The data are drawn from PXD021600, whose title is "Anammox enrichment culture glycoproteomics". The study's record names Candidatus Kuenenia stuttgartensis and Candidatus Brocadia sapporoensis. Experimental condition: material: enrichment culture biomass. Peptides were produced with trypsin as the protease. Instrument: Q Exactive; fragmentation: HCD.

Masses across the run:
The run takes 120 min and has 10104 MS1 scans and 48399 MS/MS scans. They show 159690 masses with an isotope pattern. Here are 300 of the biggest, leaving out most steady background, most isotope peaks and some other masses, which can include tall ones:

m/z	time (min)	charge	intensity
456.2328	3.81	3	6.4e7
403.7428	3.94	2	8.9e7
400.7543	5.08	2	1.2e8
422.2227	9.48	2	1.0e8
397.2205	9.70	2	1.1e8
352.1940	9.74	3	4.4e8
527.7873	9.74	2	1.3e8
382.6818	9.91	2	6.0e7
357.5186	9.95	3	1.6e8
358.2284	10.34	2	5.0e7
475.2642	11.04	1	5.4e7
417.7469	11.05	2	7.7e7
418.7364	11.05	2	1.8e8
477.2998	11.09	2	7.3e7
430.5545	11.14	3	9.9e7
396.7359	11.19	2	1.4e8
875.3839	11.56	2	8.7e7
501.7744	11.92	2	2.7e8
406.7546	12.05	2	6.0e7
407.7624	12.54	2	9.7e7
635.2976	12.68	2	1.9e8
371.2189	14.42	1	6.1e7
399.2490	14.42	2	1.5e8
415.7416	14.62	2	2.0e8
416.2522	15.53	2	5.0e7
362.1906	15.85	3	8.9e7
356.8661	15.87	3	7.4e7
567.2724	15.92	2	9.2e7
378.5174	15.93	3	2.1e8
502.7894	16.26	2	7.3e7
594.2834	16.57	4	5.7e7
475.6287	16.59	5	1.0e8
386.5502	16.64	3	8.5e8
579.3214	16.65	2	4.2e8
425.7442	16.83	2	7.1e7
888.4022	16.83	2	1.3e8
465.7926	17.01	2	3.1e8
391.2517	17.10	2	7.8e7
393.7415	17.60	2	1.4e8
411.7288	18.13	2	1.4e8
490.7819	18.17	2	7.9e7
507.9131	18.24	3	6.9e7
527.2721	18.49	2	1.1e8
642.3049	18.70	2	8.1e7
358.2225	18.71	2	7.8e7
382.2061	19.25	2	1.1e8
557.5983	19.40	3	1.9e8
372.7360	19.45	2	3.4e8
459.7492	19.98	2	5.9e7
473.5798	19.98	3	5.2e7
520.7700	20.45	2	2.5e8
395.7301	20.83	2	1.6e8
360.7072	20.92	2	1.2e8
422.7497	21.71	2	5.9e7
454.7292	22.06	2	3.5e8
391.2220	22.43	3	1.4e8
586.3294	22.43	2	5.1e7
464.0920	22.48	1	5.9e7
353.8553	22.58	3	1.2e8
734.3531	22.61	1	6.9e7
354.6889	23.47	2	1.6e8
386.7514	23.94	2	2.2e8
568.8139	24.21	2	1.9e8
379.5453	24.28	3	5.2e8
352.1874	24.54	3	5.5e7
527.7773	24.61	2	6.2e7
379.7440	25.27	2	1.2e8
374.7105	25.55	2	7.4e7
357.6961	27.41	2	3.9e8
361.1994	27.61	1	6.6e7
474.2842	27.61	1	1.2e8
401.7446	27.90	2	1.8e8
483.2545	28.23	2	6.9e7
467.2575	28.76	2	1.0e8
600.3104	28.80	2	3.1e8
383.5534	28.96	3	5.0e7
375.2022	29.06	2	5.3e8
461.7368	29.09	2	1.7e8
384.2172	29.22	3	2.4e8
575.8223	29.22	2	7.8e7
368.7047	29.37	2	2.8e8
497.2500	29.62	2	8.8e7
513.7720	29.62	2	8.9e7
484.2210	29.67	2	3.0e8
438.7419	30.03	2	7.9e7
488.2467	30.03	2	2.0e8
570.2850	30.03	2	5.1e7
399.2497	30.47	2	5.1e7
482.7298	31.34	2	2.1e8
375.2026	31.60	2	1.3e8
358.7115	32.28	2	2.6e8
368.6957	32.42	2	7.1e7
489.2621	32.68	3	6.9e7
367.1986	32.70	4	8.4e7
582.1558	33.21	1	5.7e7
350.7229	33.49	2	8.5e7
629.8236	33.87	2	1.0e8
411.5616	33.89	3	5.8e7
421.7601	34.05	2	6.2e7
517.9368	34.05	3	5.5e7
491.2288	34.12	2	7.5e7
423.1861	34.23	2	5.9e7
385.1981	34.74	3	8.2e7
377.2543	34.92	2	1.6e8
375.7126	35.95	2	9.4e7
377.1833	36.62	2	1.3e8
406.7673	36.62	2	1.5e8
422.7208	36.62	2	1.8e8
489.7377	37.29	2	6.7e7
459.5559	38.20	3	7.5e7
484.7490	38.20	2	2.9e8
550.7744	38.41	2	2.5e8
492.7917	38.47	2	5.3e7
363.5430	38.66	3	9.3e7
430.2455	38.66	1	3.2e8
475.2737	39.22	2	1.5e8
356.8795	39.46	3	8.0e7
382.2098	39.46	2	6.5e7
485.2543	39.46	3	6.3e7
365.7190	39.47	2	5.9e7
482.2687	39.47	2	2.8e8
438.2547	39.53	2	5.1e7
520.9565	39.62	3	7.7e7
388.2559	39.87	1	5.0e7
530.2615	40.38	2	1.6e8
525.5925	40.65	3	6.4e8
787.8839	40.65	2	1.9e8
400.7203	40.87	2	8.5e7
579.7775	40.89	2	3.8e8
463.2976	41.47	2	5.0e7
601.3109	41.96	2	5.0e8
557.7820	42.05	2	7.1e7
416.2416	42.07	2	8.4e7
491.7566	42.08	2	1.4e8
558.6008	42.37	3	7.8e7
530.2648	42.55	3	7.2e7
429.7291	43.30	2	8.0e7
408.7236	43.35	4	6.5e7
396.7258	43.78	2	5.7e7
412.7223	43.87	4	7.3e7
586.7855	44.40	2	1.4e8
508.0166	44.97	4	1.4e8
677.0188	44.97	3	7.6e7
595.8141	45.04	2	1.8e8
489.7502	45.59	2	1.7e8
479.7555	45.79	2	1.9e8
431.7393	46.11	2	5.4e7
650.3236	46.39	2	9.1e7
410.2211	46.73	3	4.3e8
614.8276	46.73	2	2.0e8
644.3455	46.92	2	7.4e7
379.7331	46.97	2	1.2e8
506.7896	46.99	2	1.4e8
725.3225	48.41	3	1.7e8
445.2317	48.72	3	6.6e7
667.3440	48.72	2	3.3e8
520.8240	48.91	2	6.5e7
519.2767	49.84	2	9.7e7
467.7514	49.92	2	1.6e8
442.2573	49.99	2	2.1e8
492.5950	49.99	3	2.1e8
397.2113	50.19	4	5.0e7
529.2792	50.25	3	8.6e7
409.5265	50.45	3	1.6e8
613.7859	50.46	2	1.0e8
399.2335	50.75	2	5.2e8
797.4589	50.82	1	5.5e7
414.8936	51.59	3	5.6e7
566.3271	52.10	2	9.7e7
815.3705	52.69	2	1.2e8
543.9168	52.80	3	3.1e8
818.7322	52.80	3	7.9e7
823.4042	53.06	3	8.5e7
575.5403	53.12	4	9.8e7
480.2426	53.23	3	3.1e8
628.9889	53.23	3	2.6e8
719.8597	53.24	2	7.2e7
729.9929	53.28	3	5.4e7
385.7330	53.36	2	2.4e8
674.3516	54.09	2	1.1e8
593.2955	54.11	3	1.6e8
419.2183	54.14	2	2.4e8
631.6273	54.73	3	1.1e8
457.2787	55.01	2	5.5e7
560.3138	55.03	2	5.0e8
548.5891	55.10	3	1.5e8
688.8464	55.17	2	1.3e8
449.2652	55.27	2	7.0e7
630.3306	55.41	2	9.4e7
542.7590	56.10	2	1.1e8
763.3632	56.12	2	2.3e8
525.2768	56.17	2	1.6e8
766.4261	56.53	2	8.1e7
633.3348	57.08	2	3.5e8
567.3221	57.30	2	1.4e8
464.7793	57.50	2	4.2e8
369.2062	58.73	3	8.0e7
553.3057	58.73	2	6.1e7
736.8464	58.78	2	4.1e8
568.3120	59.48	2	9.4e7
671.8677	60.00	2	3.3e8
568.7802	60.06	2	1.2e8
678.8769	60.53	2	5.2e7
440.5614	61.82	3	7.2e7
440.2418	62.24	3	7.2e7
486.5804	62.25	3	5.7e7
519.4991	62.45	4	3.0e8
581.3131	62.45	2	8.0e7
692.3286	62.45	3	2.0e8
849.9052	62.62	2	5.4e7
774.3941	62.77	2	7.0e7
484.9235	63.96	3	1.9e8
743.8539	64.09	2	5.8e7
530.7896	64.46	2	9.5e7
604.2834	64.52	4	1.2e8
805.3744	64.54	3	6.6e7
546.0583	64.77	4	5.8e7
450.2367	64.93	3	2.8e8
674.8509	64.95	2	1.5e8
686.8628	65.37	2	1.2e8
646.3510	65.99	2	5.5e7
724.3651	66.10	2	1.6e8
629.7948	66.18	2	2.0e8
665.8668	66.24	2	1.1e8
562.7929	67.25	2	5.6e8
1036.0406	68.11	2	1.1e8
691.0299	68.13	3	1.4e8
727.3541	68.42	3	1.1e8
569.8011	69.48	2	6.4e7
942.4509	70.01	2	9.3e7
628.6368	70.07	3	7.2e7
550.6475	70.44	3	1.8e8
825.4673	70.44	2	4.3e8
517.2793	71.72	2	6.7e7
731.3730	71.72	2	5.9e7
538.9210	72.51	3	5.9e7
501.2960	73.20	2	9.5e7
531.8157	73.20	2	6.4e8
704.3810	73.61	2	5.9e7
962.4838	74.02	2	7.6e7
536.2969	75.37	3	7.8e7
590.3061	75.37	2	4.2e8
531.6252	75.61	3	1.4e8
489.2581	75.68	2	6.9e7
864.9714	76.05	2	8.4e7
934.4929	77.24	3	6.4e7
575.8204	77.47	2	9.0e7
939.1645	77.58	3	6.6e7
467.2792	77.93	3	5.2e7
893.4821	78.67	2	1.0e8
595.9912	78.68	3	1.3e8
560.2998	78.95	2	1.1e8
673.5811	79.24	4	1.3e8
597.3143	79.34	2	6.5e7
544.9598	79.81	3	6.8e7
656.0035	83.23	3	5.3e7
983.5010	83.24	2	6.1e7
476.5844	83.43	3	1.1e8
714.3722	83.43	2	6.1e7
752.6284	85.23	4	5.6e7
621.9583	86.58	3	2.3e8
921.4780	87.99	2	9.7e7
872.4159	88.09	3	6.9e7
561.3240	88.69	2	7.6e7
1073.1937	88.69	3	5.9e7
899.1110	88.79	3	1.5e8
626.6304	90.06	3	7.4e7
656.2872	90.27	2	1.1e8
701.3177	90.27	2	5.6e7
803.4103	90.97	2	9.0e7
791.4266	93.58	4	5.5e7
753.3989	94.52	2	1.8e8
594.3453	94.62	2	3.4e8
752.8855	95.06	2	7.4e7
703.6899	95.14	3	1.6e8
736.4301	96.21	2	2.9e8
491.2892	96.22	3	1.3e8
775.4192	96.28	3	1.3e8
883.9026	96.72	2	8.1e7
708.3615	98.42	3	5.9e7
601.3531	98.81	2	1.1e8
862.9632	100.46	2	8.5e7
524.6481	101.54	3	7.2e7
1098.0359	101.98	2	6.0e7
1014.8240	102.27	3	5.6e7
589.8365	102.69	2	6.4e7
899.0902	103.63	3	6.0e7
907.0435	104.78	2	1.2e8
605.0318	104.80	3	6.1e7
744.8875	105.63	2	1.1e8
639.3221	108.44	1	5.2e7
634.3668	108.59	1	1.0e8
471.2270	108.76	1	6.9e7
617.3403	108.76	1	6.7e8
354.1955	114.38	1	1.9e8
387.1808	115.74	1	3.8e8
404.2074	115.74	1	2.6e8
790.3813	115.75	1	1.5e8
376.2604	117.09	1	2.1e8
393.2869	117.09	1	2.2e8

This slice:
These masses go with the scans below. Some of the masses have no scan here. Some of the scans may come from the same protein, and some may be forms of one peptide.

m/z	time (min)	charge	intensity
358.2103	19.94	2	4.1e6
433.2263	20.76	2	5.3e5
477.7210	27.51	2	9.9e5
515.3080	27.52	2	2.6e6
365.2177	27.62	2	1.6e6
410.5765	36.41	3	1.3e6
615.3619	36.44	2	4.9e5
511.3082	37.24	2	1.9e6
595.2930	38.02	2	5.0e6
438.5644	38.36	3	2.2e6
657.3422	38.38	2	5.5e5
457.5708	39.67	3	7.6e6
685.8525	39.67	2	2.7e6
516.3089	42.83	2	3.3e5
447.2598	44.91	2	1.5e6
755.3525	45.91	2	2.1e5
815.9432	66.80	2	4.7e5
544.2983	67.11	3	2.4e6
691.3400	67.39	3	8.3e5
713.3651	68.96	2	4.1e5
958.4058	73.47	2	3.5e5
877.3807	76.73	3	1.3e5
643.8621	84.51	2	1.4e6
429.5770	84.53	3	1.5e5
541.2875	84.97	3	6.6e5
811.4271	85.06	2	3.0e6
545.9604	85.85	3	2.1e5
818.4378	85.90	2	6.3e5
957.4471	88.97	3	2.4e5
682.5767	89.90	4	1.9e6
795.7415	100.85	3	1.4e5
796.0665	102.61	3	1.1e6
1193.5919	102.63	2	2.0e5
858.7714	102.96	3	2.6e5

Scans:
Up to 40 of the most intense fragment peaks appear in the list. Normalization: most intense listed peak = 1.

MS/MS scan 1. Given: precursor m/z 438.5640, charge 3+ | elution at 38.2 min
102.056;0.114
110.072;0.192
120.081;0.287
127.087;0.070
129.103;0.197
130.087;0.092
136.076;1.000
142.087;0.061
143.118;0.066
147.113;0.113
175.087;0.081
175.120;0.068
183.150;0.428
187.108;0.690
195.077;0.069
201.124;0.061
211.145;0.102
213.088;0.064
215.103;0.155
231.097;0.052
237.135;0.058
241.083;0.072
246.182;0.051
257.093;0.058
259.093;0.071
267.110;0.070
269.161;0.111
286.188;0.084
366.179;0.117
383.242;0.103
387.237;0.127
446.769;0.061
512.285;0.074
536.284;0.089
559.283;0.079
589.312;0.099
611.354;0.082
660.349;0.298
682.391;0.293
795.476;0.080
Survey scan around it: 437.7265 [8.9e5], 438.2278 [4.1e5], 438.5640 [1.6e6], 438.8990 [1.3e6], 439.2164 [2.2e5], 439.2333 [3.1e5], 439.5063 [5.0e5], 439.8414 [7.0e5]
Fragment matches: imm. Y 136.08 | int(PI-CO) 183.15 | y6 682.39 | y1-H2O 129.10 | imm. H 110.07 | int(VEH) 366.18 | a1 102.06 | y1 147.11 | y3 383.24 | int(PI) 211.15 | y1-NH3 130.09 | y5 611.35 | y7 795.48 | y4 512.29 | b2-H2O 241.08 | b2 259.09 | int(EH) 267.11 | y8++ 446.77 | int(HV) 237.14 | a2 231.10 | y2 246.18
Putative IDs: {"EEYPIAVEHVK": "99%"}
Source protein: Similar to nuoF subunit of the NADH:ubiquinone oxidoreductase (nuoF, Q1PYY3, Kuenenia stuttgartiensis)

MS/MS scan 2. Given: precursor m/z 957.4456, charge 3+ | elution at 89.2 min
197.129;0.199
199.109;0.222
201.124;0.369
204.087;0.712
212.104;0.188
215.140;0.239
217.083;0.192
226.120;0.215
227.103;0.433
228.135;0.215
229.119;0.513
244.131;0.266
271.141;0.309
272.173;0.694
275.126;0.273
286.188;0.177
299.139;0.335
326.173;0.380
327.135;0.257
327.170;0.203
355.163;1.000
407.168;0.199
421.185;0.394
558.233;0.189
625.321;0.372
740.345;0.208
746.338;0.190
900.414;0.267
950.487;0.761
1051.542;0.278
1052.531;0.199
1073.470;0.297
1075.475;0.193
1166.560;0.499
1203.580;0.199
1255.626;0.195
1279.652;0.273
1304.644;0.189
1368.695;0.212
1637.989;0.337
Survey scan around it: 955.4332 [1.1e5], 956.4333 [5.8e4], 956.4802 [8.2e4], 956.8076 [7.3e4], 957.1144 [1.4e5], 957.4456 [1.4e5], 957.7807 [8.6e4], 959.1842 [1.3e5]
Fragment matches: int(PEQ) 355.16 | y8 950.49 | y10 1166.56 | int(VPE) 326.17 | y5 625.32 | int(GGPS) 299.14 | b3 271.14 | b12 1073.47 | y9 1051.54 | y11 1279.65 | y6 740.35 | int(PEQYLD) 746.34 | int(PSGGC[Carbamidomethyl]V) 558.23 | int(GGP) 212.10
Putative IDs: {"AAQMGGPSGGC[Carbamidomethyl]VPEQYLDTPIDYESVK picked at isotope +1": "90%"}
Source protein: Similar to nuoF subunit of the NADH:ubiquinone oxidoreductase (nuoF, Q1PYY3, Kuenenia stuttgartiensis)

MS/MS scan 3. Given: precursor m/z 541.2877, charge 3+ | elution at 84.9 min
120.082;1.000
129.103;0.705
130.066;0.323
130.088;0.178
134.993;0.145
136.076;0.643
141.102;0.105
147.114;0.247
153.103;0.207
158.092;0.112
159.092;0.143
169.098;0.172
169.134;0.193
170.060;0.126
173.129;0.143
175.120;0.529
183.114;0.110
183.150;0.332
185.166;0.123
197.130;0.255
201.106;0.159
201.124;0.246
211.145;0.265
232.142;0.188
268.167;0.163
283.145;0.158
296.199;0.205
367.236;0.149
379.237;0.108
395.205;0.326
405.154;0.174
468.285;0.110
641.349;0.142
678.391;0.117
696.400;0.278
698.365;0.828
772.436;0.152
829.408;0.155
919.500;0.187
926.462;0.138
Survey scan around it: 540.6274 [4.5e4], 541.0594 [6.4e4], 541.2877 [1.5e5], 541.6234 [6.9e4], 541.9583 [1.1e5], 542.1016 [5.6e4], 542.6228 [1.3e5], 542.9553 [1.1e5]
Fragment matches: imm. F 120.08 | y6 698.37 | imm. Y 136.08 | y1 175.12 | y3 395.21 | b7 696.40 | int(PV) 197.13 | int(VT) 201.12 | int(PVV) 296.20 | int(PV-CO) 169.13 | y2 232.14 | b2 169.10 | b3 268.17 | y7 829.41 | b4 367.24 | int(VT-CO) 173.13 | y5 641.35 | y8 926.46 | b7-H2O 678.39 | y1-NH3 158.09 | int(VT-H2O) 183.11 | b5 468.29 | a2 141.10
Putative IDs: {"APVVTVEPMGVFYGR": "99%"}
Source protein: Similar to nuoF subunit of the NADH:ubiquinone oxidoreductase (nuoF, Q1PYY3, Kuenenia stuttgartiensis)

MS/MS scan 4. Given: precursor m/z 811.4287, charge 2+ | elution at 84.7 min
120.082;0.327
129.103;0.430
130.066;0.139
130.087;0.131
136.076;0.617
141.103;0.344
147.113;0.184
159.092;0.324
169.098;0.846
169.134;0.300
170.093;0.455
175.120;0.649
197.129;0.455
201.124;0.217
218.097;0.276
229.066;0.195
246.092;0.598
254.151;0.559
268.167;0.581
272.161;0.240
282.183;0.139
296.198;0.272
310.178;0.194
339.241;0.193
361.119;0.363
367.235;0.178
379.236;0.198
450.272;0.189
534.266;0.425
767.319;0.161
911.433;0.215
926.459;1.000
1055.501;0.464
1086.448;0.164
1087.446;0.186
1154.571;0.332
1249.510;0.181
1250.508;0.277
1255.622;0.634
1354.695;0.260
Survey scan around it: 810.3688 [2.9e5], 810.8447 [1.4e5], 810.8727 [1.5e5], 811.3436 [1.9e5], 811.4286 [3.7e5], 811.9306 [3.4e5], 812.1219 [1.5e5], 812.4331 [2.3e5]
The same neutral mass as scan 3, at another charge and at about the same time. The peaks in common include scan 3's b2, b3, b4, y1 and y8.
Fragment matches: y8 926.46 | b2 169.10 | y1 175.12 | y11 1255.62 | imm. Y 136.08 | b3 268.17 | y9 1055.50 | int(PV) 197.13 | a2 141.10 | y10 1154.57 | imm. F 120.08 | int(PV-CO) 169.13 | int(PVV) 296.20 | y12 1354.70 | int(VT) 201.12 | a4 339.24 | b5-H2O 450.27 | b4 367.24
Putative IDs: {"APVVTVEPMGVFYGR": "99%"}
Source protein: Similar to nuoF subunit of the NADH:ubiquinone oxidoreductase (nuoF, Q1PYY3, Kuenenia stuttgartiensis)
Apparently also in the isolation window: ASIVYTSMGMSMADR, charge 2, m/z 810.37; its peaks: b3 272.16 | y7 767.32 | y10 1086.45 | y11 1249.51

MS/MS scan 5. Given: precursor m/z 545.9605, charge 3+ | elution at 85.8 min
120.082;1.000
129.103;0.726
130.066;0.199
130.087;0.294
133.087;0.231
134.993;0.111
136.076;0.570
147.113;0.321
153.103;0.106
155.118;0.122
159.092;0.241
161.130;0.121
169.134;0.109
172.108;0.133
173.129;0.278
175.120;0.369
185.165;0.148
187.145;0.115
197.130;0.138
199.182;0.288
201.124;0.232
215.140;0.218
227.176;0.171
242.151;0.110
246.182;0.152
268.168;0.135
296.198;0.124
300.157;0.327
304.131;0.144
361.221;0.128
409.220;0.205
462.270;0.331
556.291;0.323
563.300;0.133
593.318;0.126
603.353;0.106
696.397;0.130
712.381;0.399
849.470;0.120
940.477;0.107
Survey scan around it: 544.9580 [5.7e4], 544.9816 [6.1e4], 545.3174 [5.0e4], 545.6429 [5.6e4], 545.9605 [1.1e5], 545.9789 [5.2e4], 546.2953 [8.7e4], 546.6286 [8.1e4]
Fragment matches: imm. F 120.08 | imm. Y 136.08 | y6 712.38 | y4 556.29 | y3 409.22 | b3 268.17 | y1-NH3 172.11 | b7 696.40 | int(PVV) 296.20 | y8 940.48
Putative IDs: {"APVVTVEPMGVFYGR[Methyl]": "30%", "other": "70%"}
Source protein: Similar to nuoF subunit of the NADH:ubiquinone oxidoreductase (nuoF, Q1PYY3, Kuenenia stuttgartiensis), if the peptide is right

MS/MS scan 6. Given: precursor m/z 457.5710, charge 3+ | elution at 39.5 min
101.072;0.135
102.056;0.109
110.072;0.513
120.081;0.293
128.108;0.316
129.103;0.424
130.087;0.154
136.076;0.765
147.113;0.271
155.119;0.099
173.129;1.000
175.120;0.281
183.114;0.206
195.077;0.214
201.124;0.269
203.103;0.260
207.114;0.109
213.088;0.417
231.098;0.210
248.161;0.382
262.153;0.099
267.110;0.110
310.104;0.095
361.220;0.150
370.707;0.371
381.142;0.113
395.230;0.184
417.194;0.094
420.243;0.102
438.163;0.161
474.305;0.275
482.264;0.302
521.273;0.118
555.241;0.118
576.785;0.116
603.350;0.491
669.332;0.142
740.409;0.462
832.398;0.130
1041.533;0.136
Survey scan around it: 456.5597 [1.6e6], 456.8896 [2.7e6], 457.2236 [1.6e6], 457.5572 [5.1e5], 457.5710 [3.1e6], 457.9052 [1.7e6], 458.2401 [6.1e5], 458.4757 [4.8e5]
Fragment matches: a2 173.13 | imm. H 110.07 | y5 603.35 | y6 740.41 | int(TE-H2O) 213.09 | y6++ 370.71 | y1 175.12 | y4 474.31 | b2 201.12 | int(TE-CO) 203.10 | int(TE) 231.10 | b2-H2O 183.11 | y3 361.22 | y9 1041.53 | y9++ 521.27 | y10-H2O++ 576.79 | int(HE) 267.11 | imm. E 102.06 | y7++ 420.24 | y2 262.15 | b4 417.19
Putative IDs: {"VTESDVHEIVSR": "99%"}
Source protein: Similar to nuoF subunit of the NADH:ubiquinone oxidoreductase (nuoF, Q1PYY3, Kuenenia stuttgartiensis)

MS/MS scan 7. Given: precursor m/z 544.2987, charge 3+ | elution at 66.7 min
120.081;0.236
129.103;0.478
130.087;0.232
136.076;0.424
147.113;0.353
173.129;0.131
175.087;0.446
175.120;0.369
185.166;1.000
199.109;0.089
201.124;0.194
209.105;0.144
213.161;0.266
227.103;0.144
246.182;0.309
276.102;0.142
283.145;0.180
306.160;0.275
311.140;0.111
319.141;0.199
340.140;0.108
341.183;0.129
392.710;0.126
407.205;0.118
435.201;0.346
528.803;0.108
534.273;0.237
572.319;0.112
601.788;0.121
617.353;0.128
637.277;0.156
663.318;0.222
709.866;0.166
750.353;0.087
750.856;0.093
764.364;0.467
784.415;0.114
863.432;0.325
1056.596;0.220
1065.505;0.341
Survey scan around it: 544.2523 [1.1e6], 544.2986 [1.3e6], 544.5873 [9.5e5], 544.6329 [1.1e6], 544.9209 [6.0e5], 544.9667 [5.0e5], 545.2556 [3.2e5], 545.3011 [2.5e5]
Fragment matches: a2 185.17 | y1-H2O 129.10 | y1 147.11 | y2 246.18 | b2 213.16 | y1-NH3 130.09 | y9 1056.60 | y13++ 709.87 | int(SGM) 276.10 | int(PDK) 341.18 | y5 617.35 | y10++ 572.32 | y9++ 528.80
Putative IDs: {"VLSGMSPDKVIEEVK": "90%"}
Source protein: Similar to nuoF subunit of the NADH:ubiquinone oxidoreductase (nuoF, Q1PYY3, Kuenenia stuttgartiensis)

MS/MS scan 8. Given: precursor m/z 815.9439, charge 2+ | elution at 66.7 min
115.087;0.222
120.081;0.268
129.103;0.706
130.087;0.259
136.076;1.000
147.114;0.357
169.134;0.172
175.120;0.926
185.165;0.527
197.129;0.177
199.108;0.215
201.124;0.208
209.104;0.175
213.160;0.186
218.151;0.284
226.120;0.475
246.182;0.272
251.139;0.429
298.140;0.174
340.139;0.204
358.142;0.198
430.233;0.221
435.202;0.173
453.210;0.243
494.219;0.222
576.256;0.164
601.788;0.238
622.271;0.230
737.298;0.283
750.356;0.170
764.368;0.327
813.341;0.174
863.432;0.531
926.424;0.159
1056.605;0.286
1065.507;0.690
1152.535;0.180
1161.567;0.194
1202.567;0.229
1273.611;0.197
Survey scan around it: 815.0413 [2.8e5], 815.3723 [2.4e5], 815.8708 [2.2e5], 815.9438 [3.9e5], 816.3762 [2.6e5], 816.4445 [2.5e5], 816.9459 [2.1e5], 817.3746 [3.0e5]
The same neutral mass as scan 7, in a different charge state and at about the same time. The peaks in common include that scan's b2, y1, y2 and y9.
Fragment matches: y1-H2O 129.10 | a2 185.17 | y1 147.11 | y9 1056.61 | y2 246.18 | y1-NH3 130.09 | b2 213.16
Putative IDs: {"VLSGMSPDKVIEEVK": "90%"}
Source protein: Similar to nuoF subunit of the NADH:ubiquinone oxidoreductase (nuoF, Q1PYY3, Kuenenia stuttgartiensis)

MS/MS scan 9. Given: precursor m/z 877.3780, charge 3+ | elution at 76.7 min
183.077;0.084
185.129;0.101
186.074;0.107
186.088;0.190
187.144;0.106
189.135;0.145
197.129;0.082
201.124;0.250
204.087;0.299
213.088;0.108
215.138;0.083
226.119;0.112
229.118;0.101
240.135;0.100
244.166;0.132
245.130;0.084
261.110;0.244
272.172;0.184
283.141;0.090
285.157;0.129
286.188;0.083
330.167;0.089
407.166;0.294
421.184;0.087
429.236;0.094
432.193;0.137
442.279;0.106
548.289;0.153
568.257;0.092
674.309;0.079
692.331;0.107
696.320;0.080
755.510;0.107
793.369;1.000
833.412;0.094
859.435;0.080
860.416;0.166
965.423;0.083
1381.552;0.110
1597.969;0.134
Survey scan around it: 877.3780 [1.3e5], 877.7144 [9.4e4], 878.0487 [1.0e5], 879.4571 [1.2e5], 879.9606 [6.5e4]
Fragment matches: y7 793.37 | b2 186.09 | b3 285.16 | int(PGA) 226.12 | y13 1381.55 | y4 568.26 | y3 421.18 | y9 965.42 | y6 696.32 | b12-NH3++ 674.31
Putative IDs: {"NAVGDEKYVIC[Carbamidomethyl]N[Deamidated]GDEGDPGAFMDR": "90%"}
Source protein: Similar to nuoF subunit of the NADH:ubiquinone oxidoreductase (nuoF, Q1PYY3, Kuenenia stuttgartiensis)

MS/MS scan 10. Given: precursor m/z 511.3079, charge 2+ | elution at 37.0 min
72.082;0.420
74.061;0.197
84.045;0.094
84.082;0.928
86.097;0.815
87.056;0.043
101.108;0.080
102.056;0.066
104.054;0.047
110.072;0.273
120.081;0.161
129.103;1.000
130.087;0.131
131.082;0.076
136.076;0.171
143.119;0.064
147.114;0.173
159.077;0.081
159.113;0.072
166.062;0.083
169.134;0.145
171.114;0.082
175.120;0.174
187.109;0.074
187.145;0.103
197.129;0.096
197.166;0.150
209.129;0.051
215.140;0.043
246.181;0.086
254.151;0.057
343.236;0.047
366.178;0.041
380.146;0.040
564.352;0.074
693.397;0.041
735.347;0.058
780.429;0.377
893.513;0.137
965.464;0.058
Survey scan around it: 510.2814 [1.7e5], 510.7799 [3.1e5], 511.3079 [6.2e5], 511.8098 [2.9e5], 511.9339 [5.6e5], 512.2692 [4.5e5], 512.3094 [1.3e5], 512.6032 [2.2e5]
Fragment matches: imm. K-NH3 84.08 | imm. L/I 86.10 | y6 780.43 | y1 175.12 | imm. Y 136.08 | y7 893.51 | imm. E-H2O 84.05 | a1 101.11 | y4 564.35 | imm. E 102.06 | y5 693.40 | int(SEY) 380.15
Putative IDs: {"KISEYILR": "99%"}
Source protein: Similar to nuoF subunit of the NADH:ubiquinone oxidoreductase (nuoF, Q1PYY3, Kuenenia stuttgartiensis)

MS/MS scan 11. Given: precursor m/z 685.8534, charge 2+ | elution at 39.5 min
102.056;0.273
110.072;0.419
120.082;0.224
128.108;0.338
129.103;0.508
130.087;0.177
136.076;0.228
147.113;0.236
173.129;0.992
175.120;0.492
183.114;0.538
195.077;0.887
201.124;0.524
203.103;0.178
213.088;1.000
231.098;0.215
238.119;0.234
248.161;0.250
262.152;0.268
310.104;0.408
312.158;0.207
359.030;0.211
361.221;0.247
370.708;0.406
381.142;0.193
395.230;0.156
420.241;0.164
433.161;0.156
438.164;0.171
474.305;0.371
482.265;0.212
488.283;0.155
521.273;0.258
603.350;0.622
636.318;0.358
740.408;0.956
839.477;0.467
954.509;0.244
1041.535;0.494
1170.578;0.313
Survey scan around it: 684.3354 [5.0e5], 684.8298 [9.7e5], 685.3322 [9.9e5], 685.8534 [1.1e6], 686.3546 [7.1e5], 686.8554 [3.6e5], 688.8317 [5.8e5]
Same neutral mass as scan 6, in a different charge state and at about the same time. Shared peaks include that scan's y3, y4, y5, y6, y6++, y7++, y9 and y9++.
Fragment matches: int(TE-H2O) 213.09 | a2 173.13 | y6 740.41 | y5 603.35 | b2-H2O 183.11 | b2 201.12 | y9 1041.54 | y1 175.12 | y7 839.48 | imm. H 110.07 | y6++ 370.71 | y4 474.31 | y11++ 636.32 | y10 1170.58 | imm. E 102.06 | y2 262.15 | y9++ 521.27 | y3 361.22 | y8 954.51 | int(TE) 231.10 | b3-H2O 312.16 | int(TE-CO) 203.10 | y7++ 420.24 | int(TESD) 433.16
Putative IDs: {"VTESDVHEIVSR": "99%"}
Source protein: Similar to nuoF subunit of the NADH:ubiquinone oxidoreductase (nuoF, Q1PYY3, Kuenenia stuttgartiensis)

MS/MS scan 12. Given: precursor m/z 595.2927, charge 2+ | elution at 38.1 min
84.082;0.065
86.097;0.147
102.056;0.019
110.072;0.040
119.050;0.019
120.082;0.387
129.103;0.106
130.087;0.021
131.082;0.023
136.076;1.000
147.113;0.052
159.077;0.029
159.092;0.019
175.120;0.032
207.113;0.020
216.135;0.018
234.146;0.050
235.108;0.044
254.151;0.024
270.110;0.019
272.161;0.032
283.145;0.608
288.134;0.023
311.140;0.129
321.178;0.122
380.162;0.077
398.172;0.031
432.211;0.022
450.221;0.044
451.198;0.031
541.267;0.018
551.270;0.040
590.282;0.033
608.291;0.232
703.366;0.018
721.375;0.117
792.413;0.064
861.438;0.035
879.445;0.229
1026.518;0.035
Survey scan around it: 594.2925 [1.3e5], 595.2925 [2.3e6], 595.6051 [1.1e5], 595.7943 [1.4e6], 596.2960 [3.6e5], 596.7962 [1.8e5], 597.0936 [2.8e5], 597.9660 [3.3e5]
Fragment matches: imm. Y 136.08 | a2 283.15 | imm. F 120.08 | y6 608.29 | y9 879.45 | imm. L/I 86.10 | b2 311.14 | y3 321.18 | y7 721.38 | y1-H2O 129.10 | b3-H2O 380.16 | imm. K-NH3 84.08 | y8 792.41 | y1 147.11 | y2 234.15 | int(FS) 235.11 | y4 450.22 | y5 551.27 | y10 1026.52 | y9-H2O 861.44 | y6-H2O 590.28 | int(SAI) 272.16 | b4-H2O 451.20 | b3 398.17 | int(SA) 159.08 | int(SAI-H2O) 254.15 | int(SA-CO) 131.08 | y4-H2O 432.21 | y1-NH3 130.09 | int(FS-CO) 207.11 | imm. E 102.06 | y2-H2O 216.14 | y7-H2O 703.37
Putative IDs: {"YFSAIGTESSK": "99%"}
Source protein: Similar to nuoF subunit of the NADH:ubiquinone oxidoreductase (nuoF, Q1PYY3, Kuenenia stuttgartiensis)

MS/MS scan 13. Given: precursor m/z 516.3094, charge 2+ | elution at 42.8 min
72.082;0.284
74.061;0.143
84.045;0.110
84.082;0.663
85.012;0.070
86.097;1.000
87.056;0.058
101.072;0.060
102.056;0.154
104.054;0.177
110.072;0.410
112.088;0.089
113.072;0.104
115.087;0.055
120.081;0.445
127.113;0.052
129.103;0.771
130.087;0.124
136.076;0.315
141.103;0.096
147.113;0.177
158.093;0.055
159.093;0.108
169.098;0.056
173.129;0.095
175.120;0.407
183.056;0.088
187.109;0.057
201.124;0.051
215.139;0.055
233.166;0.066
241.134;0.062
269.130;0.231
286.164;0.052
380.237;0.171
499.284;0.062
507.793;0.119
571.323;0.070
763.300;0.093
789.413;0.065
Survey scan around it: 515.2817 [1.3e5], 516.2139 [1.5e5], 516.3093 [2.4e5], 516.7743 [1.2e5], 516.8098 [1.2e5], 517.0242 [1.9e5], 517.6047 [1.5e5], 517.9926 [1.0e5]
Fragment matches: nothing assigned
Putative IDs: no reliable match

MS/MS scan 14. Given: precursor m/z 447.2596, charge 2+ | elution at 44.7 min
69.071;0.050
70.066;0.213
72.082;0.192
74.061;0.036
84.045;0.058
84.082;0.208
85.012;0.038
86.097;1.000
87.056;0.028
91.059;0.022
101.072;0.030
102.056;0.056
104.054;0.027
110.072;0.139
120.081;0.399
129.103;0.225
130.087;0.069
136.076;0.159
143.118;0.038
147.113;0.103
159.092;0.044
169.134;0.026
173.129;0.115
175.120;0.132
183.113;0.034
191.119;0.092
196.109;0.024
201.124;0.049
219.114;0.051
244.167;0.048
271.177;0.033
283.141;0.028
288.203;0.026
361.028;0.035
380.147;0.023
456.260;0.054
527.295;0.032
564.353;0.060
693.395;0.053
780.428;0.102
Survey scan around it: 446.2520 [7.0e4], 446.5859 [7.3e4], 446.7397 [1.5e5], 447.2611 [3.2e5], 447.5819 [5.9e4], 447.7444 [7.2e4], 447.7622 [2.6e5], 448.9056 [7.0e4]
Relative to scan 10, the neutral mass is about 128.10 Da lighter. Recurring here: scan 10's y1, y4, y5 and y6.
Fragment matches: imm. L/I 86.10 | imm. Y 136.08 | y1 175.12 | a2 173.13 | y6 780.43 | y4 564.35 | imm. E-H2O 84.05 | imm. E 102.06 | y5 693.40 | b2 201.12 | b2-H2O 183.11 | y2-NH3 271.18 | y2 288.20 | int(SEY) 380.15
Putative IDs: {"ISEYILR": "99%"}
Source protein: Similar to nuoF subunit of the NADH:ubiquinone oxidoreductase (nuoF, Q1PYY3, Kuenenia stuttgartiensis)

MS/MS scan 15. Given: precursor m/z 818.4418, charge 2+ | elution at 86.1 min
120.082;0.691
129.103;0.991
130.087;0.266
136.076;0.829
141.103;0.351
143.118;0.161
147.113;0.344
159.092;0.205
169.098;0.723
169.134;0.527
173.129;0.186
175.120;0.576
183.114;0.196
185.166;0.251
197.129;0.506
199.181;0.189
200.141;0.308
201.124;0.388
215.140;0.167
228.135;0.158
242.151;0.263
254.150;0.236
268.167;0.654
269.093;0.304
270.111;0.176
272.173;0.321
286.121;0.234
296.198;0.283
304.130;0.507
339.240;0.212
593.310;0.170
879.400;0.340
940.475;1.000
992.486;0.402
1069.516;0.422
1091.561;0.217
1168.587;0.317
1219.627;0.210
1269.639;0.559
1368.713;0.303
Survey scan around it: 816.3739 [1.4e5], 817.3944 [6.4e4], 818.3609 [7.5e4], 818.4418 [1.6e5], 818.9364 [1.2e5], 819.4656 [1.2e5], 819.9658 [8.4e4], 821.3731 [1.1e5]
Fragment matches: nothing assigned
Putative IDs: unassigned

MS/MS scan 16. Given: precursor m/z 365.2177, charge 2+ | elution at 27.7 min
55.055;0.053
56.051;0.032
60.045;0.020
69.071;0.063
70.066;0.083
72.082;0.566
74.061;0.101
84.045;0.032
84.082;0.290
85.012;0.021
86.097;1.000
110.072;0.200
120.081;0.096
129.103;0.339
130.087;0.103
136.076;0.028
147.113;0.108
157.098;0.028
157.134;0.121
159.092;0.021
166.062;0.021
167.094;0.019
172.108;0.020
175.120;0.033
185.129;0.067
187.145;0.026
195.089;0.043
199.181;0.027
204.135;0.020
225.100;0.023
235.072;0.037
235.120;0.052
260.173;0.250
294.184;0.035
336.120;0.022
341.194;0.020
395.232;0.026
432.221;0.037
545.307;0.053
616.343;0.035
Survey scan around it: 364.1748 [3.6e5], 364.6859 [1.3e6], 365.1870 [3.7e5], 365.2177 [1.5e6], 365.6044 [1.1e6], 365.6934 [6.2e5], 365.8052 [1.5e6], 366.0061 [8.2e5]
Fragment matches: imm. L/I 86.10 | y2 260.17 | a2 157.13 | b2 185.13 | y5 545.31 | y4 432.22 | y6 616.34 | y1-NH3 172.11
Putative IDs: {"IAIGDAR[Methyl]": "65%", "other": "35%"}
Source protein: Similar to nuoF subunit of the NADH:ubiquinone oxidoreductase (nuoF, Q1PYY3, Kuenenia stuttgartiensis), if the peptide is right

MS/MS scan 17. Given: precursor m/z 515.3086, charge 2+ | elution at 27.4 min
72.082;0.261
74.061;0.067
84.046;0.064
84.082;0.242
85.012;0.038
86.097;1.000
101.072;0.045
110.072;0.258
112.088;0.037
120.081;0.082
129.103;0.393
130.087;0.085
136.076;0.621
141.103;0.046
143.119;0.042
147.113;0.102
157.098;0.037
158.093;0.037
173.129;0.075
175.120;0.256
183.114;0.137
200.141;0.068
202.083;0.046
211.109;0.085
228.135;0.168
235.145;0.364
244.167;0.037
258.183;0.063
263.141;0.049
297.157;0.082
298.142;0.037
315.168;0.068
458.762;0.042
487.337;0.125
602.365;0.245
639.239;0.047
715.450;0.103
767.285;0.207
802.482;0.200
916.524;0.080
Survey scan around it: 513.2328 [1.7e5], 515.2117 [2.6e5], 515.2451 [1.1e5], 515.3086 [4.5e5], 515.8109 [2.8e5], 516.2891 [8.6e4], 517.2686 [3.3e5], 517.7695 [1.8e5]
Fragment matches: imm. L/I 86.10 | y1 175.12 | y5 602.37 | imm. K-NH3 84.08 | y7 802.48 | b2 228.14 | y4 487.34 | y6 715.45 | b2-NH3 211.11 | b3-H2O 297.16 | y8 916.52 | b3 315.17 | a2 200.14 | int(NS) 202.08 | y8++ 458.76 | y1-NH3 158.09 | imm. R-NH3 112.09 | b3-NH3 298.14
Putative IDs: {"LNSIDALKR": "99%"}
Source protein: Similar to nuoF subunit of the NADH:ubiquinone oxidoreductase (nuoF, Q1PYY3, Kuenenia stuttgartiensis)

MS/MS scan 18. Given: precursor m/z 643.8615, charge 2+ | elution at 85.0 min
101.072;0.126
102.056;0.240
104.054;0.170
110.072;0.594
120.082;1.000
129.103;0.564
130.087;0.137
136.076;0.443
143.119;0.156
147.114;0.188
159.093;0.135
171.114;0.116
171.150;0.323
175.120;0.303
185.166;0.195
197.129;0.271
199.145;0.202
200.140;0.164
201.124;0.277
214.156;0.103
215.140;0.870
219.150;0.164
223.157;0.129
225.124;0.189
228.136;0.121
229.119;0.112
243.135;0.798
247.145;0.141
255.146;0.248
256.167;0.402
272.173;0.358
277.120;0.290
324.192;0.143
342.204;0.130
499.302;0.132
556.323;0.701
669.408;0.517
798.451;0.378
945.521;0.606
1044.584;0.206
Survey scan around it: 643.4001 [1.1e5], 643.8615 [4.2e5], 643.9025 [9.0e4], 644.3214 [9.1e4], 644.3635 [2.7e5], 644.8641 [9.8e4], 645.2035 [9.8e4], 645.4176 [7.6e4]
Fragment matches: imm. F 120.08 | a2 215.14 | b2 243.14 | y6 556.32 | y9 945.52 | y7 669.41 | y8 798.45 | y2 272.17 | y1 175.12 | int(FE) 277.12 | y2-NH3 255.15 | a1 102.06 | y10 1044.58 | b2-H2O 225.12 | int(VF-CO) 219.15 | int(IG-CO) 143.12 | b3-H2O 324.19 | int(VF) 247.15 | y5 499.30 | b3 342.20 | int(IGG) 228.14 | int(IG) 171.11
Putative IDs: {"ELVFEIGGGIPR": "99%"}
Source protein: Similar to nuoF subunit of the NADH:ubiquinone oxidoreductase (nuoF, Q1PYY3, Kuenenia stuttgartiensis)

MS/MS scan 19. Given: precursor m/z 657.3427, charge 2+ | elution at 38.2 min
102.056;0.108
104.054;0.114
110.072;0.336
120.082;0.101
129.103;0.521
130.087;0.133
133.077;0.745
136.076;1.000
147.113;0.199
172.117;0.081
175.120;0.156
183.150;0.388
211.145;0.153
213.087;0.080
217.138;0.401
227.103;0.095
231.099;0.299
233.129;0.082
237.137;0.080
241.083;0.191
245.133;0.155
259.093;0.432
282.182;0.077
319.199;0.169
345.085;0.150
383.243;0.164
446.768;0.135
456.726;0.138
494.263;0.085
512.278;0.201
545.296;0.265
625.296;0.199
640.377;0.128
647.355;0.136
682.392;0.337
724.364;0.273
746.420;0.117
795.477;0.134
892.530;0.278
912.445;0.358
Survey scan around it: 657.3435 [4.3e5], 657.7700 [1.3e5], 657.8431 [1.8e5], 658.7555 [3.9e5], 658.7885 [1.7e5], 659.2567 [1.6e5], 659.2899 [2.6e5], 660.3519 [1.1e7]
Same neutral mass as scan 1, at another charge and at about the same time. The peaks in common include scan 1's b2, y1, y3, y6, y7 and y8++.
Fragment matches: imm. Y 136.08 | y1-H2O 129.10 | b2 259.09 | int(PI-CO) 183.15 | y6 682.39 | imm. H 110.07 | a2 231.10 | y8 892.53 | y1 147.11 | b2-H2O 241.08 | y3 383.24 | int(PI) 211.15 | int(PIAVEH) 647.36 | y8++ 446.77 | y7 795.48 | y1-NH3 130.09 | a1 102.06 | int(HV) 237.14 | int(PIA) 282.18
Putative IDs: {"EEYPIAVEHVK": "99%"}
Source protein: Similar to nuoF subunit of the NADH:ubiquinone oxidoreductase (nuoF, Q1PYY3, Kuenenia stuttgartiensis)

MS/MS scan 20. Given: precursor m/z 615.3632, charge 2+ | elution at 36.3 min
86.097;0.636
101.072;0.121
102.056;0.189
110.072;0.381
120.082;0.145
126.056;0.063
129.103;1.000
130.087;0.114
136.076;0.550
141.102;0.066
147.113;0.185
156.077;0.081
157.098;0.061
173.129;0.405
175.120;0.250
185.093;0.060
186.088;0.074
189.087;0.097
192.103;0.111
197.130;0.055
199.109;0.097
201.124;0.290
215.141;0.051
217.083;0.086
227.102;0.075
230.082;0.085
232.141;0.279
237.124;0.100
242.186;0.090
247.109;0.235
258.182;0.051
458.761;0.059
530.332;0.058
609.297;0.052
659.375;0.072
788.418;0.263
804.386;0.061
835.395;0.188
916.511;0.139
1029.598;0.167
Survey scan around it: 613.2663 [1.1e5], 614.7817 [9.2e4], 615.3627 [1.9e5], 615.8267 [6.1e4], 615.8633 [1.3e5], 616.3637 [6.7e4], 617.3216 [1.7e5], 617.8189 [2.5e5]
Fragment matches: imm. L/I 86.10 | a2 173.13 | b2 201.12 | y6 788.42 | y1 175.12 | imm. E 102.06 | y8 1029.60 | y7 916.51 | y5 659.38 | y7++ 458.76 | y4 530.33
Putative IDs: {"TVLKEEIIER": "99%"}
Source protein: Similar to nuoF subunit of the NADH:ubiquinone oxidoreductase (nuoF, Q1PYY3, Kuenenia stuttgartiensis)

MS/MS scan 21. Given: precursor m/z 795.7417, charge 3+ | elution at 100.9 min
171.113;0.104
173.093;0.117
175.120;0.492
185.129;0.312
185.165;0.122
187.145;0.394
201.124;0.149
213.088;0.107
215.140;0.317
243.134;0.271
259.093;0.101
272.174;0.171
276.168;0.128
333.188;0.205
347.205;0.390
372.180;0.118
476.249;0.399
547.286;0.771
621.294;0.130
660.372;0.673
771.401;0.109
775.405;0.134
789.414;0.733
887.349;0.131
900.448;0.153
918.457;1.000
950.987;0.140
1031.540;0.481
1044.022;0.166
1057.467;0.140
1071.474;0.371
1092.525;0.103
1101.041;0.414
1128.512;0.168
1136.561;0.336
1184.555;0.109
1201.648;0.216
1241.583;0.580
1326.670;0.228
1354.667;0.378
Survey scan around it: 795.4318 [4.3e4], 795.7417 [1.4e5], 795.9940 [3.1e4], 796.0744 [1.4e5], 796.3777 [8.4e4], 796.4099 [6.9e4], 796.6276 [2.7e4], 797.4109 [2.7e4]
Fragment matches: y8 918.46 | y5 547.29 | y7 789.41 | y6 660.37 | b12 1241.58 | y1 175.12 | y9 1031.54 | y20++ 1101.04 | y4 476.25 | y3 347.21 | b13 1354.67 | b10 1071.47 | y21++ 1136.56 | int(LE-CO) 215.14 | b2 185.13 | int(LE) 243.13 | a13 1326.67 | y11 1201.65 | y19++ 1044.02 | y8-H2O 900.45 | y17++ 950.99 | b12++ 621.29 | y2 276.17 | int(LEE) 372.18 | int(AT) 173.09 | b11 1184.56 | y7-H2O 771.40 | int(IG) 171.11 | y20-NH3++ 1092.53 | int(EE) 259.09
Putative IDs: {"IANGEGEREDIGLLEELAEATR": "99%"}
Source protein: Similar to nuoF subunit of the NADH:ubiquinone oxidoreductase (nuoF, Q1PYY3, Kuenenia stuttgartiensis)

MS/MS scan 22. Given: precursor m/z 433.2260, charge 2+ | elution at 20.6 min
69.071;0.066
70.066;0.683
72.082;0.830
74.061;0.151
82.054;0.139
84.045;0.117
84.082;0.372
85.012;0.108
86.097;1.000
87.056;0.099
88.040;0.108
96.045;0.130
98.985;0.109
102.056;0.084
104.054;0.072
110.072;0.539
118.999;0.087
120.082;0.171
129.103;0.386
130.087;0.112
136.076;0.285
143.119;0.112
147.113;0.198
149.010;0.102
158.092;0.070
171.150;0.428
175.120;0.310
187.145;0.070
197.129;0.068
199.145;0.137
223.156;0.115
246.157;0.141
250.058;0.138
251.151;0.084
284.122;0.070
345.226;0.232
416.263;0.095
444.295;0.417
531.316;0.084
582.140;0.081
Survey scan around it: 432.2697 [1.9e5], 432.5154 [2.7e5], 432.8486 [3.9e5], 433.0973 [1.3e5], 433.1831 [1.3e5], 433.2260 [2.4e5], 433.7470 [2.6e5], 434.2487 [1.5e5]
Fragment matches: imm. L/I 86.10 | y1-H2O 129.10 | imm. K-NH3 84.08 | imm. Y 136.08 | y1 147.11 | imm. E-H2O 84.05 | y1-NH3 130.09 | a1 87.06 | imm. E 102.06 | y5 531.32
Putative IDs: {"NGYAALEK": "90%"}
Source protein: Similar to nuoF subunit of the NADH:ubiquinone oxidoreductase (nuoF, Q1PYY3, Kuenenia stuttgartiensis)

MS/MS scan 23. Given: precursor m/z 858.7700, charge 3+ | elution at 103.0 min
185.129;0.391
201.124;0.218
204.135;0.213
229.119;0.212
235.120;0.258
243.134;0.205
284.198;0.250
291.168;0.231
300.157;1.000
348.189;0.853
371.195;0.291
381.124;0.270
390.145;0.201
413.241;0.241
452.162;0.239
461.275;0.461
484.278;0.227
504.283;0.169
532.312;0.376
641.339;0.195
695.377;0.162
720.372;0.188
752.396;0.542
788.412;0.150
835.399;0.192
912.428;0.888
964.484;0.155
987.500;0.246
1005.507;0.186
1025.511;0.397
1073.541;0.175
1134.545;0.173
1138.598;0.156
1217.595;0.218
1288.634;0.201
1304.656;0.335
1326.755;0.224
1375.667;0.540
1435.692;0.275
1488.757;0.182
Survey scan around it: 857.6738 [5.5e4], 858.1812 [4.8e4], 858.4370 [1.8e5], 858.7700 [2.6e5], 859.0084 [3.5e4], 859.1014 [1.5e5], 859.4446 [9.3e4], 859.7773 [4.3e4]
Fragment matches: int(LEG) 300.16 | y9 912.43 | y4 348.19 | y8 752.40 | y5 461.28 | y10 1025.51 | int(AI) 185.13 | y6 532.31 | b13 1304.66 | b14 1435.69 | int(C[Carbamidomethyl]GY) 381.12 | int(PH) 235.12 | b3 284.20 | b10-H2O 987.50 | b4 413.24 | int(C[Carbamidomethyl]GYA) 452.16 | y3 291.17 | y2 204.14 | int(LE) 243.13 | b10 1005.51 | y7 695.38 | y11 1138.60
Putative IDs: {"AVLEGDPHSVIEGMLIC[Carbamidomethyl]GYAIGSGK picked at isotope +1": "98%"}
Source protein: Similar to nuoF subunit of the NADH:ubiquinone oxidoreductase (nuoF, Q1PYY3, Kuenenia stuttgartiensis)

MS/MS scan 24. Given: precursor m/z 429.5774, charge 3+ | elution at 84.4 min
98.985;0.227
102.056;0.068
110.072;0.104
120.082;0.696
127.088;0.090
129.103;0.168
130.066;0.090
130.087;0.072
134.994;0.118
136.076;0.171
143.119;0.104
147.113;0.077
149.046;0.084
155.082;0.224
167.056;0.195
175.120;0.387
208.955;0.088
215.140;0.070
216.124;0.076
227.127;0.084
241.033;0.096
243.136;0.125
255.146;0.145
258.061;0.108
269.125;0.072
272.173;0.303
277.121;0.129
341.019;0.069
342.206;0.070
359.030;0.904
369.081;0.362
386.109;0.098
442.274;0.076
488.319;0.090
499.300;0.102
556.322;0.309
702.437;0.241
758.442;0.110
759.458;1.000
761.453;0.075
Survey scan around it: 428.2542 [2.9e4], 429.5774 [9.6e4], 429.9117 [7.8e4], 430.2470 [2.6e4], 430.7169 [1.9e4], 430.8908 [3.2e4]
The same neutral mass as scan 18, in a different charge state. The peaks in common include that scan's b2, b3, y1, y2, y5 and y6.
Fragment matches: imm. F 120.08 | y1 175.12 | y6 556.32 | y2 272.17 | y2-NH3 255.15 | b2 243.14 | y5 499.30 | y4 442.27 | a2 215.14 | b3 342.21 | a1 102.06
Putative IDs: {"ELVFEIGGGIPR": "99%"}
Source protein: Similar to nuoF subunit of the NADH:ubiquinone oxidoreductase (nuoF, Q1PYY3, Kuenenia stuttgartiensis)

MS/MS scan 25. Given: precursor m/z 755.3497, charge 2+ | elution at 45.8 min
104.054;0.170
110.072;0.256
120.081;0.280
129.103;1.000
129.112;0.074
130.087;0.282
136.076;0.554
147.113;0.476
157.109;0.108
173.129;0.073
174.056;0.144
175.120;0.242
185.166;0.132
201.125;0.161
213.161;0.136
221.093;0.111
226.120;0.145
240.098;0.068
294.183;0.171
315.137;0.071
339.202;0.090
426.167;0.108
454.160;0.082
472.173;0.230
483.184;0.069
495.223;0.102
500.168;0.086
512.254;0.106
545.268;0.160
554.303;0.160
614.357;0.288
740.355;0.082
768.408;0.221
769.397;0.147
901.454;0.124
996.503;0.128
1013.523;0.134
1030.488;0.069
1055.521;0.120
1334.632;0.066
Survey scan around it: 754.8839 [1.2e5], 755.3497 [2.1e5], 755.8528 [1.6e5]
Fragment matches: y1-H2O 129.10 | imm. Y 136.08 | y1 147.11 | y5 614.36 | y1-NH3 130.09 | imm. M 104.05 | y8 901.45 | b2 221.09 | int(PQL) 339.20 | y9 1030.49
Putative IDs: {"YGMQETGEPQLEK": "75%", "other": "25%"}
Source protein: GTPase (KsCSTR_10150, A0A6G7GM15, Kuenenia stuttgartiensis), if the peptide is right

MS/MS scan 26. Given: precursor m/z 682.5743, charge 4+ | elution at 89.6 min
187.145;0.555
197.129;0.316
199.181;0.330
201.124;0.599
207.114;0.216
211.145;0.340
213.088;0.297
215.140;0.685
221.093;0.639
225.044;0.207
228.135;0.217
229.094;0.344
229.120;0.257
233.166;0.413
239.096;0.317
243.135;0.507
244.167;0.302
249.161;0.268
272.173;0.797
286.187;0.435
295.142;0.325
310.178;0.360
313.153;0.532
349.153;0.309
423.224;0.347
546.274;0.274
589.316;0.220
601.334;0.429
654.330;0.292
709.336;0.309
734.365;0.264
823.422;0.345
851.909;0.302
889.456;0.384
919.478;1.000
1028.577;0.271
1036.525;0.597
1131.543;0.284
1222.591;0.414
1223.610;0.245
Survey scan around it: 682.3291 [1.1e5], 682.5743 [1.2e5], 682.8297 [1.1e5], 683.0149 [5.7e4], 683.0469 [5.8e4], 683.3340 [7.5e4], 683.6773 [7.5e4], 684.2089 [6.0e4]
Fragment matches: nothing assigned
Putative IDs: unidentified

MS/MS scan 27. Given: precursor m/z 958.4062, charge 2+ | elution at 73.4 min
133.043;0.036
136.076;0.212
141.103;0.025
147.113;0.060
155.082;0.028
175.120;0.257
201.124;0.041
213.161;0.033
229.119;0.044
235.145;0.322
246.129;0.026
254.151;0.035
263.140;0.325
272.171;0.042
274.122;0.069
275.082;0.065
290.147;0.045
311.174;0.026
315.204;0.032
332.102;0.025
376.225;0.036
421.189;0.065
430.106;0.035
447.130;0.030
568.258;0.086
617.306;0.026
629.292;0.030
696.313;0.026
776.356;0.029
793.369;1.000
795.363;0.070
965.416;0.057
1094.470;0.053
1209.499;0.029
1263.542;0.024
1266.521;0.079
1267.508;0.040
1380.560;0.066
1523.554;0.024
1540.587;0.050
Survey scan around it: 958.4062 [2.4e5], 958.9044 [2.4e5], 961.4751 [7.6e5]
Compared with scan 9, the neutral mass is about 714.31 Da lighter. Shared peaks include scan 9's y3, y4, y6, y7 and y9.
Fragment matches: y7 793.37 | b2 263.14 | a2 235.15 | y1 175.12 | imm. Y 136.08 | y4 568.26 | y12 1266.52 | int(IC[Carbamidomethyl]) 274.12 | y13 1380.56 | y3 421.19 | int(C[Carbamidomethyl]N) 275.08 | y9 965.42 | y10 1094.47 | y14 1540.59 | y2 290.15 | b3 376.23 | imm. C(cam) 133.04 | int(VI) 213.16 | int(C[Carbamidomethyl]NGD) 447.13 | y11 1209.50 | int(PG) 155.08 | y6 696.31 | int(IC[Carbamidomethyl]-CO) 246.13 | int(C[Carbamidomethyl]NG) 332.10 | y14-NH3 1523.55
Putative IDs: {"YVIC[Carbamidomethyl]NGDEGDPGAFMDR": "99%"}
Source protein: Similar to nuoF subunit of the NADH:ubiquinone oxidoreductase (nuoF, Q1PYY3, Kuenenia stuttgartiensis)

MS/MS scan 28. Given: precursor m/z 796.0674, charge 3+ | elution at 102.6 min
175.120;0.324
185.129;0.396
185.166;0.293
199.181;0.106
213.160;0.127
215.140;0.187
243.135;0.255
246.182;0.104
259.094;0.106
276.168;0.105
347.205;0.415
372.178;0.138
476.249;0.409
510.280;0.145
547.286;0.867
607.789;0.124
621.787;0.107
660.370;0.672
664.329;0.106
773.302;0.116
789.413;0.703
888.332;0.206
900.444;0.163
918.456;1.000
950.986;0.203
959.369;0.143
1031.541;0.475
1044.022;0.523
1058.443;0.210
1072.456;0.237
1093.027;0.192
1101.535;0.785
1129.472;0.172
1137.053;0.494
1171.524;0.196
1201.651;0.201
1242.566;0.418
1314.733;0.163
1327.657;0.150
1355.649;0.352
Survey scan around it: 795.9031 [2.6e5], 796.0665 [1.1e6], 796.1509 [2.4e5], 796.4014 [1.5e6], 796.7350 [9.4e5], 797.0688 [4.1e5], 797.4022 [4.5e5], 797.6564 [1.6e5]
Compared with scan 21, the neutral mass is about 0.98 Da heavier. The peaks in common include scan 21's y5, y6, y7, y8, y9, y11, y17++ and y19++. Shifted by that mass, divided by the ion's charge: that scan's b10 to 1072.46, b12 to 1242.57, b12++ to 621.79, b13 to 1355.65, y20++ to 1101.54.
Fragment matches: y8 918.46 | y5 547.29 | y20++ 1101.54 | y7 789.41 | y6 660.37 | y19++ 1044.02 | y21++ 1137.05 | y9 1031.54 | b12 1242.57 | y3 347.21 | y4 476.25 | b2 185.13 | b13 1355.65 | y1 175.12 | int(LE) 243.14 | b10 1072.46 | y17++ 950.99 | y11 1201.65 | y20-NH3++ 1093.03 | int(LE-CO) 215.14 | y8-H2O 900.44 | y12 1314.73 | a13 1327.66 | int(LEE) 372.18 | b12++ 621.79 | int(EE) 259.09 | y2 276.17
Putative IDs: {"IAN[Deamidated]GEGEREDIGLLEELAEATR": "99%"}
Source protein: Similar to nuoF subunit of the NADH:ubiquinone oxidoreductase (nuoF, Q1PYY3, Kuenenia stuttgartiensis)

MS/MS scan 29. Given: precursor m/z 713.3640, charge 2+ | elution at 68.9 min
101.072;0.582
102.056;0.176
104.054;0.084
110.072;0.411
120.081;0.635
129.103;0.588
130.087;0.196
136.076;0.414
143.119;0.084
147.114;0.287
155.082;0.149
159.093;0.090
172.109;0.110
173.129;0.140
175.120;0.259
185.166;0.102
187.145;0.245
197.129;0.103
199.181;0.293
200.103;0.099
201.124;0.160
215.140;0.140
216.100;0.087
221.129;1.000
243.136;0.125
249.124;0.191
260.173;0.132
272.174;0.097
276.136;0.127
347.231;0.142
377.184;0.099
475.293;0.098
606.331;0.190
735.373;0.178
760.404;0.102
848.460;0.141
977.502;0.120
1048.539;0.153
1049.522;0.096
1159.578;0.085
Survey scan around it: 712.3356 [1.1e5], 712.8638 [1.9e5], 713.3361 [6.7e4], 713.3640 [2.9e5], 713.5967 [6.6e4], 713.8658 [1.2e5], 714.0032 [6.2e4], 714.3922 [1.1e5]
Fragment matches: a2 221.13 | imm. F 120.08 | y1-H2O 129.10 | imm. Q 101.07 | y1 147.11 | y1-NH3 130.09 | b2 249.12 | y5 606.33 | y6 735.37 | imm. E 102.06 | int(SL) 201.12 | y9 1048.54 | y3 347.23 | y7 848.46 | int(SL-CO) 173.13 | int(EI-CO) 215.14 | int(FQ) 276.14 | int(EI) 243.14 | y8 977.50 | int(QA-CO) 172.11 | b3 377.18 | int(QA) 200.10 | y4 475.29 | int(QS) 216.10 | y10-NH3 1159.58 | imm. M 104.05
Putative IDs: {"TFQAEIEMQSLK picked at isotope +1": "99%"}
Source protein: Similar to nuoF subunit of the NADH:ubiquinone oxidoreductase (nuoF, Q1PYY3, Kuenenia stuttgartiensis)

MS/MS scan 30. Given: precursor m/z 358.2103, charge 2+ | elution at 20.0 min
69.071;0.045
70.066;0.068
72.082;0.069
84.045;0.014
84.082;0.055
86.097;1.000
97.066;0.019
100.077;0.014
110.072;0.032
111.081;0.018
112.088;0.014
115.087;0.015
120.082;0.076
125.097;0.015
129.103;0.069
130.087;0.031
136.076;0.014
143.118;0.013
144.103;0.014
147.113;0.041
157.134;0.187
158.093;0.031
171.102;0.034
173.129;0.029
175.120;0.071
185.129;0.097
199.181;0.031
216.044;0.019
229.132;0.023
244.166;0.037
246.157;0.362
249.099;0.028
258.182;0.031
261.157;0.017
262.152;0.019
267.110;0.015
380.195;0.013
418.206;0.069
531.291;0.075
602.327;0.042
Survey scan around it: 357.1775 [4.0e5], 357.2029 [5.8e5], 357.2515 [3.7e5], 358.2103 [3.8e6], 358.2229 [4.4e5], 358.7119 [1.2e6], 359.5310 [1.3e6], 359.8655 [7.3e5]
Fragment matches: imm. L/I 86.10 | y2 246.16 | a2 157.13 | b2 185.13 | y5 531.29 | y1 175.12 | y4 418.21 | y6 602.33 | y1-NH3 158.09 | y2-NH3 229.13 | imm. R-NH3 112.09
Putative IDs: {"IAIGDAR": "98%"}
Source protein: Similar to nuoF subunit of the NADH:ubiquinone oxidoreductase (nuoF, Q1PYY3, Kuenenia stuttgartiensis)

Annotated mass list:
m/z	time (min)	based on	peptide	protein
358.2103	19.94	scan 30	IAIGDAR	nuoF
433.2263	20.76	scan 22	NGYAALEK	nuoF
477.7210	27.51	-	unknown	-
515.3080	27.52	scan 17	LNSIDALKR	nuoF
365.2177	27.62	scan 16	IAIGDAR[Methyl] (uncertain)	nuoF, if the peptide is right
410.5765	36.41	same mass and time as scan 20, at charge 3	TVLKEEIIER	nuoF
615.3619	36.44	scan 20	TVLKEEIIER	nuoF
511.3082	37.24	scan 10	KISEYILR	nuoF
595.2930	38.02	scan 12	YFSAIGTESSK	nuoF
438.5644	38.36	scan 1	EEYPIAVEHVK	nuoF
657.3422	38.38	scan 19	EEYPIAVEHVK	nuoF
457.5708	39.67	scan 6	VTESDVHEIVSR	nuoF
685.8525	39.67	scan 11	VTESDVHEIVSR	nuoF
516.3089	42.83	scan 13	unknown	-
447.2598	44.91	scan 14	ISEYILR	nuoF
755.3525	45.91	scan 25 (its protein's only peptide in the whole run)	YGMQETGEPQLEK (uncertain)	GTPase (A0A6G7GM15), if the peptide is right (rests on one peptide)
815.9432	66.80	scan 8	VLSGMSPDKVIEEVK	nuoF
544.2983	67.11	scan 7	VLSGMSPDKVIEEVK	nuoF
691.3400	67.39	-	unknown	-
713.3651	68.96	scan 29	TFQAEIEMQSLK picked at isotope +1	nuoF
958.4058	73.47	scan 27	YVIC[Carbamidomethyl]NGDEGDPGAFMDR	nuoF
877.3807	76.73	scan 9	NAVGDEKYVIC[Carbamidomethyl]N[Deamidated]GDEGDPGAFMDR	nuoF
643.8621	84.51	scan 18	ELVFEIGGGIPR	nuoF
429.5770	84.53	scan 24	ELVFEIGGGIPR	nuoF
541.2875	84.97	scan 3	APVVTVEPMGVFYGR	nuoF
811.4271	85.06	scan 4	APVVTVEPMGVFYGR	nuoF
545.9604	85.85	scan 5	APVVTVEPMGVFYGR[Methyl] (only a guess)	nuoF, if the peptide is right
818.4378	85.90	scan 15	unknown	-
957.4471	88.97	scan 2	AAQMGGPSGGC[Carbamidomethyl]VPEQYLDTPIDYESVK picked at isotope +1	nuoF
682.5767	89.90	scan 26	unknown	-
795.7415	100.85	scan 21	IANGEGEREDIGLLEELAEATR	nuoF
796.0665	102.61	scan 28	IAN[Deamidated]GEGEREDIGLLEELAEATR	nuoF
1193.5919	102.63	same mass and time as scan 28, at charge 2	IAN[Deamidated]GEGEREDIGLLEELAEATR	nuoF
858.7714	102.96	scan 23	AVLEGDPHSVIEGMLIC[Carbamidomethyl]GYAIGSGK picked at isotope +1	nuoF

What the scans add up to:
- Scans 1, 2, 3, 4, 6, 7, 8, 9, 10, 11, 12, 14, 17, 18, 19, 20, 21, 22, 23, 24, 27, 28, 29 and 30: 18 peptides of Similar to nuoF subunit of the NADH:ubiquinone oxidoreductase (nuoF, Q1PYY3, Kuenenia stuttgartiensis). These scans cover residues 6-14, 49-60, 77-113, 150-180, 203-251, 258-275, 359-369, 396-407, 413-439 and 495-516 of its 552 residues. Scans 5 and 16 may belong here too.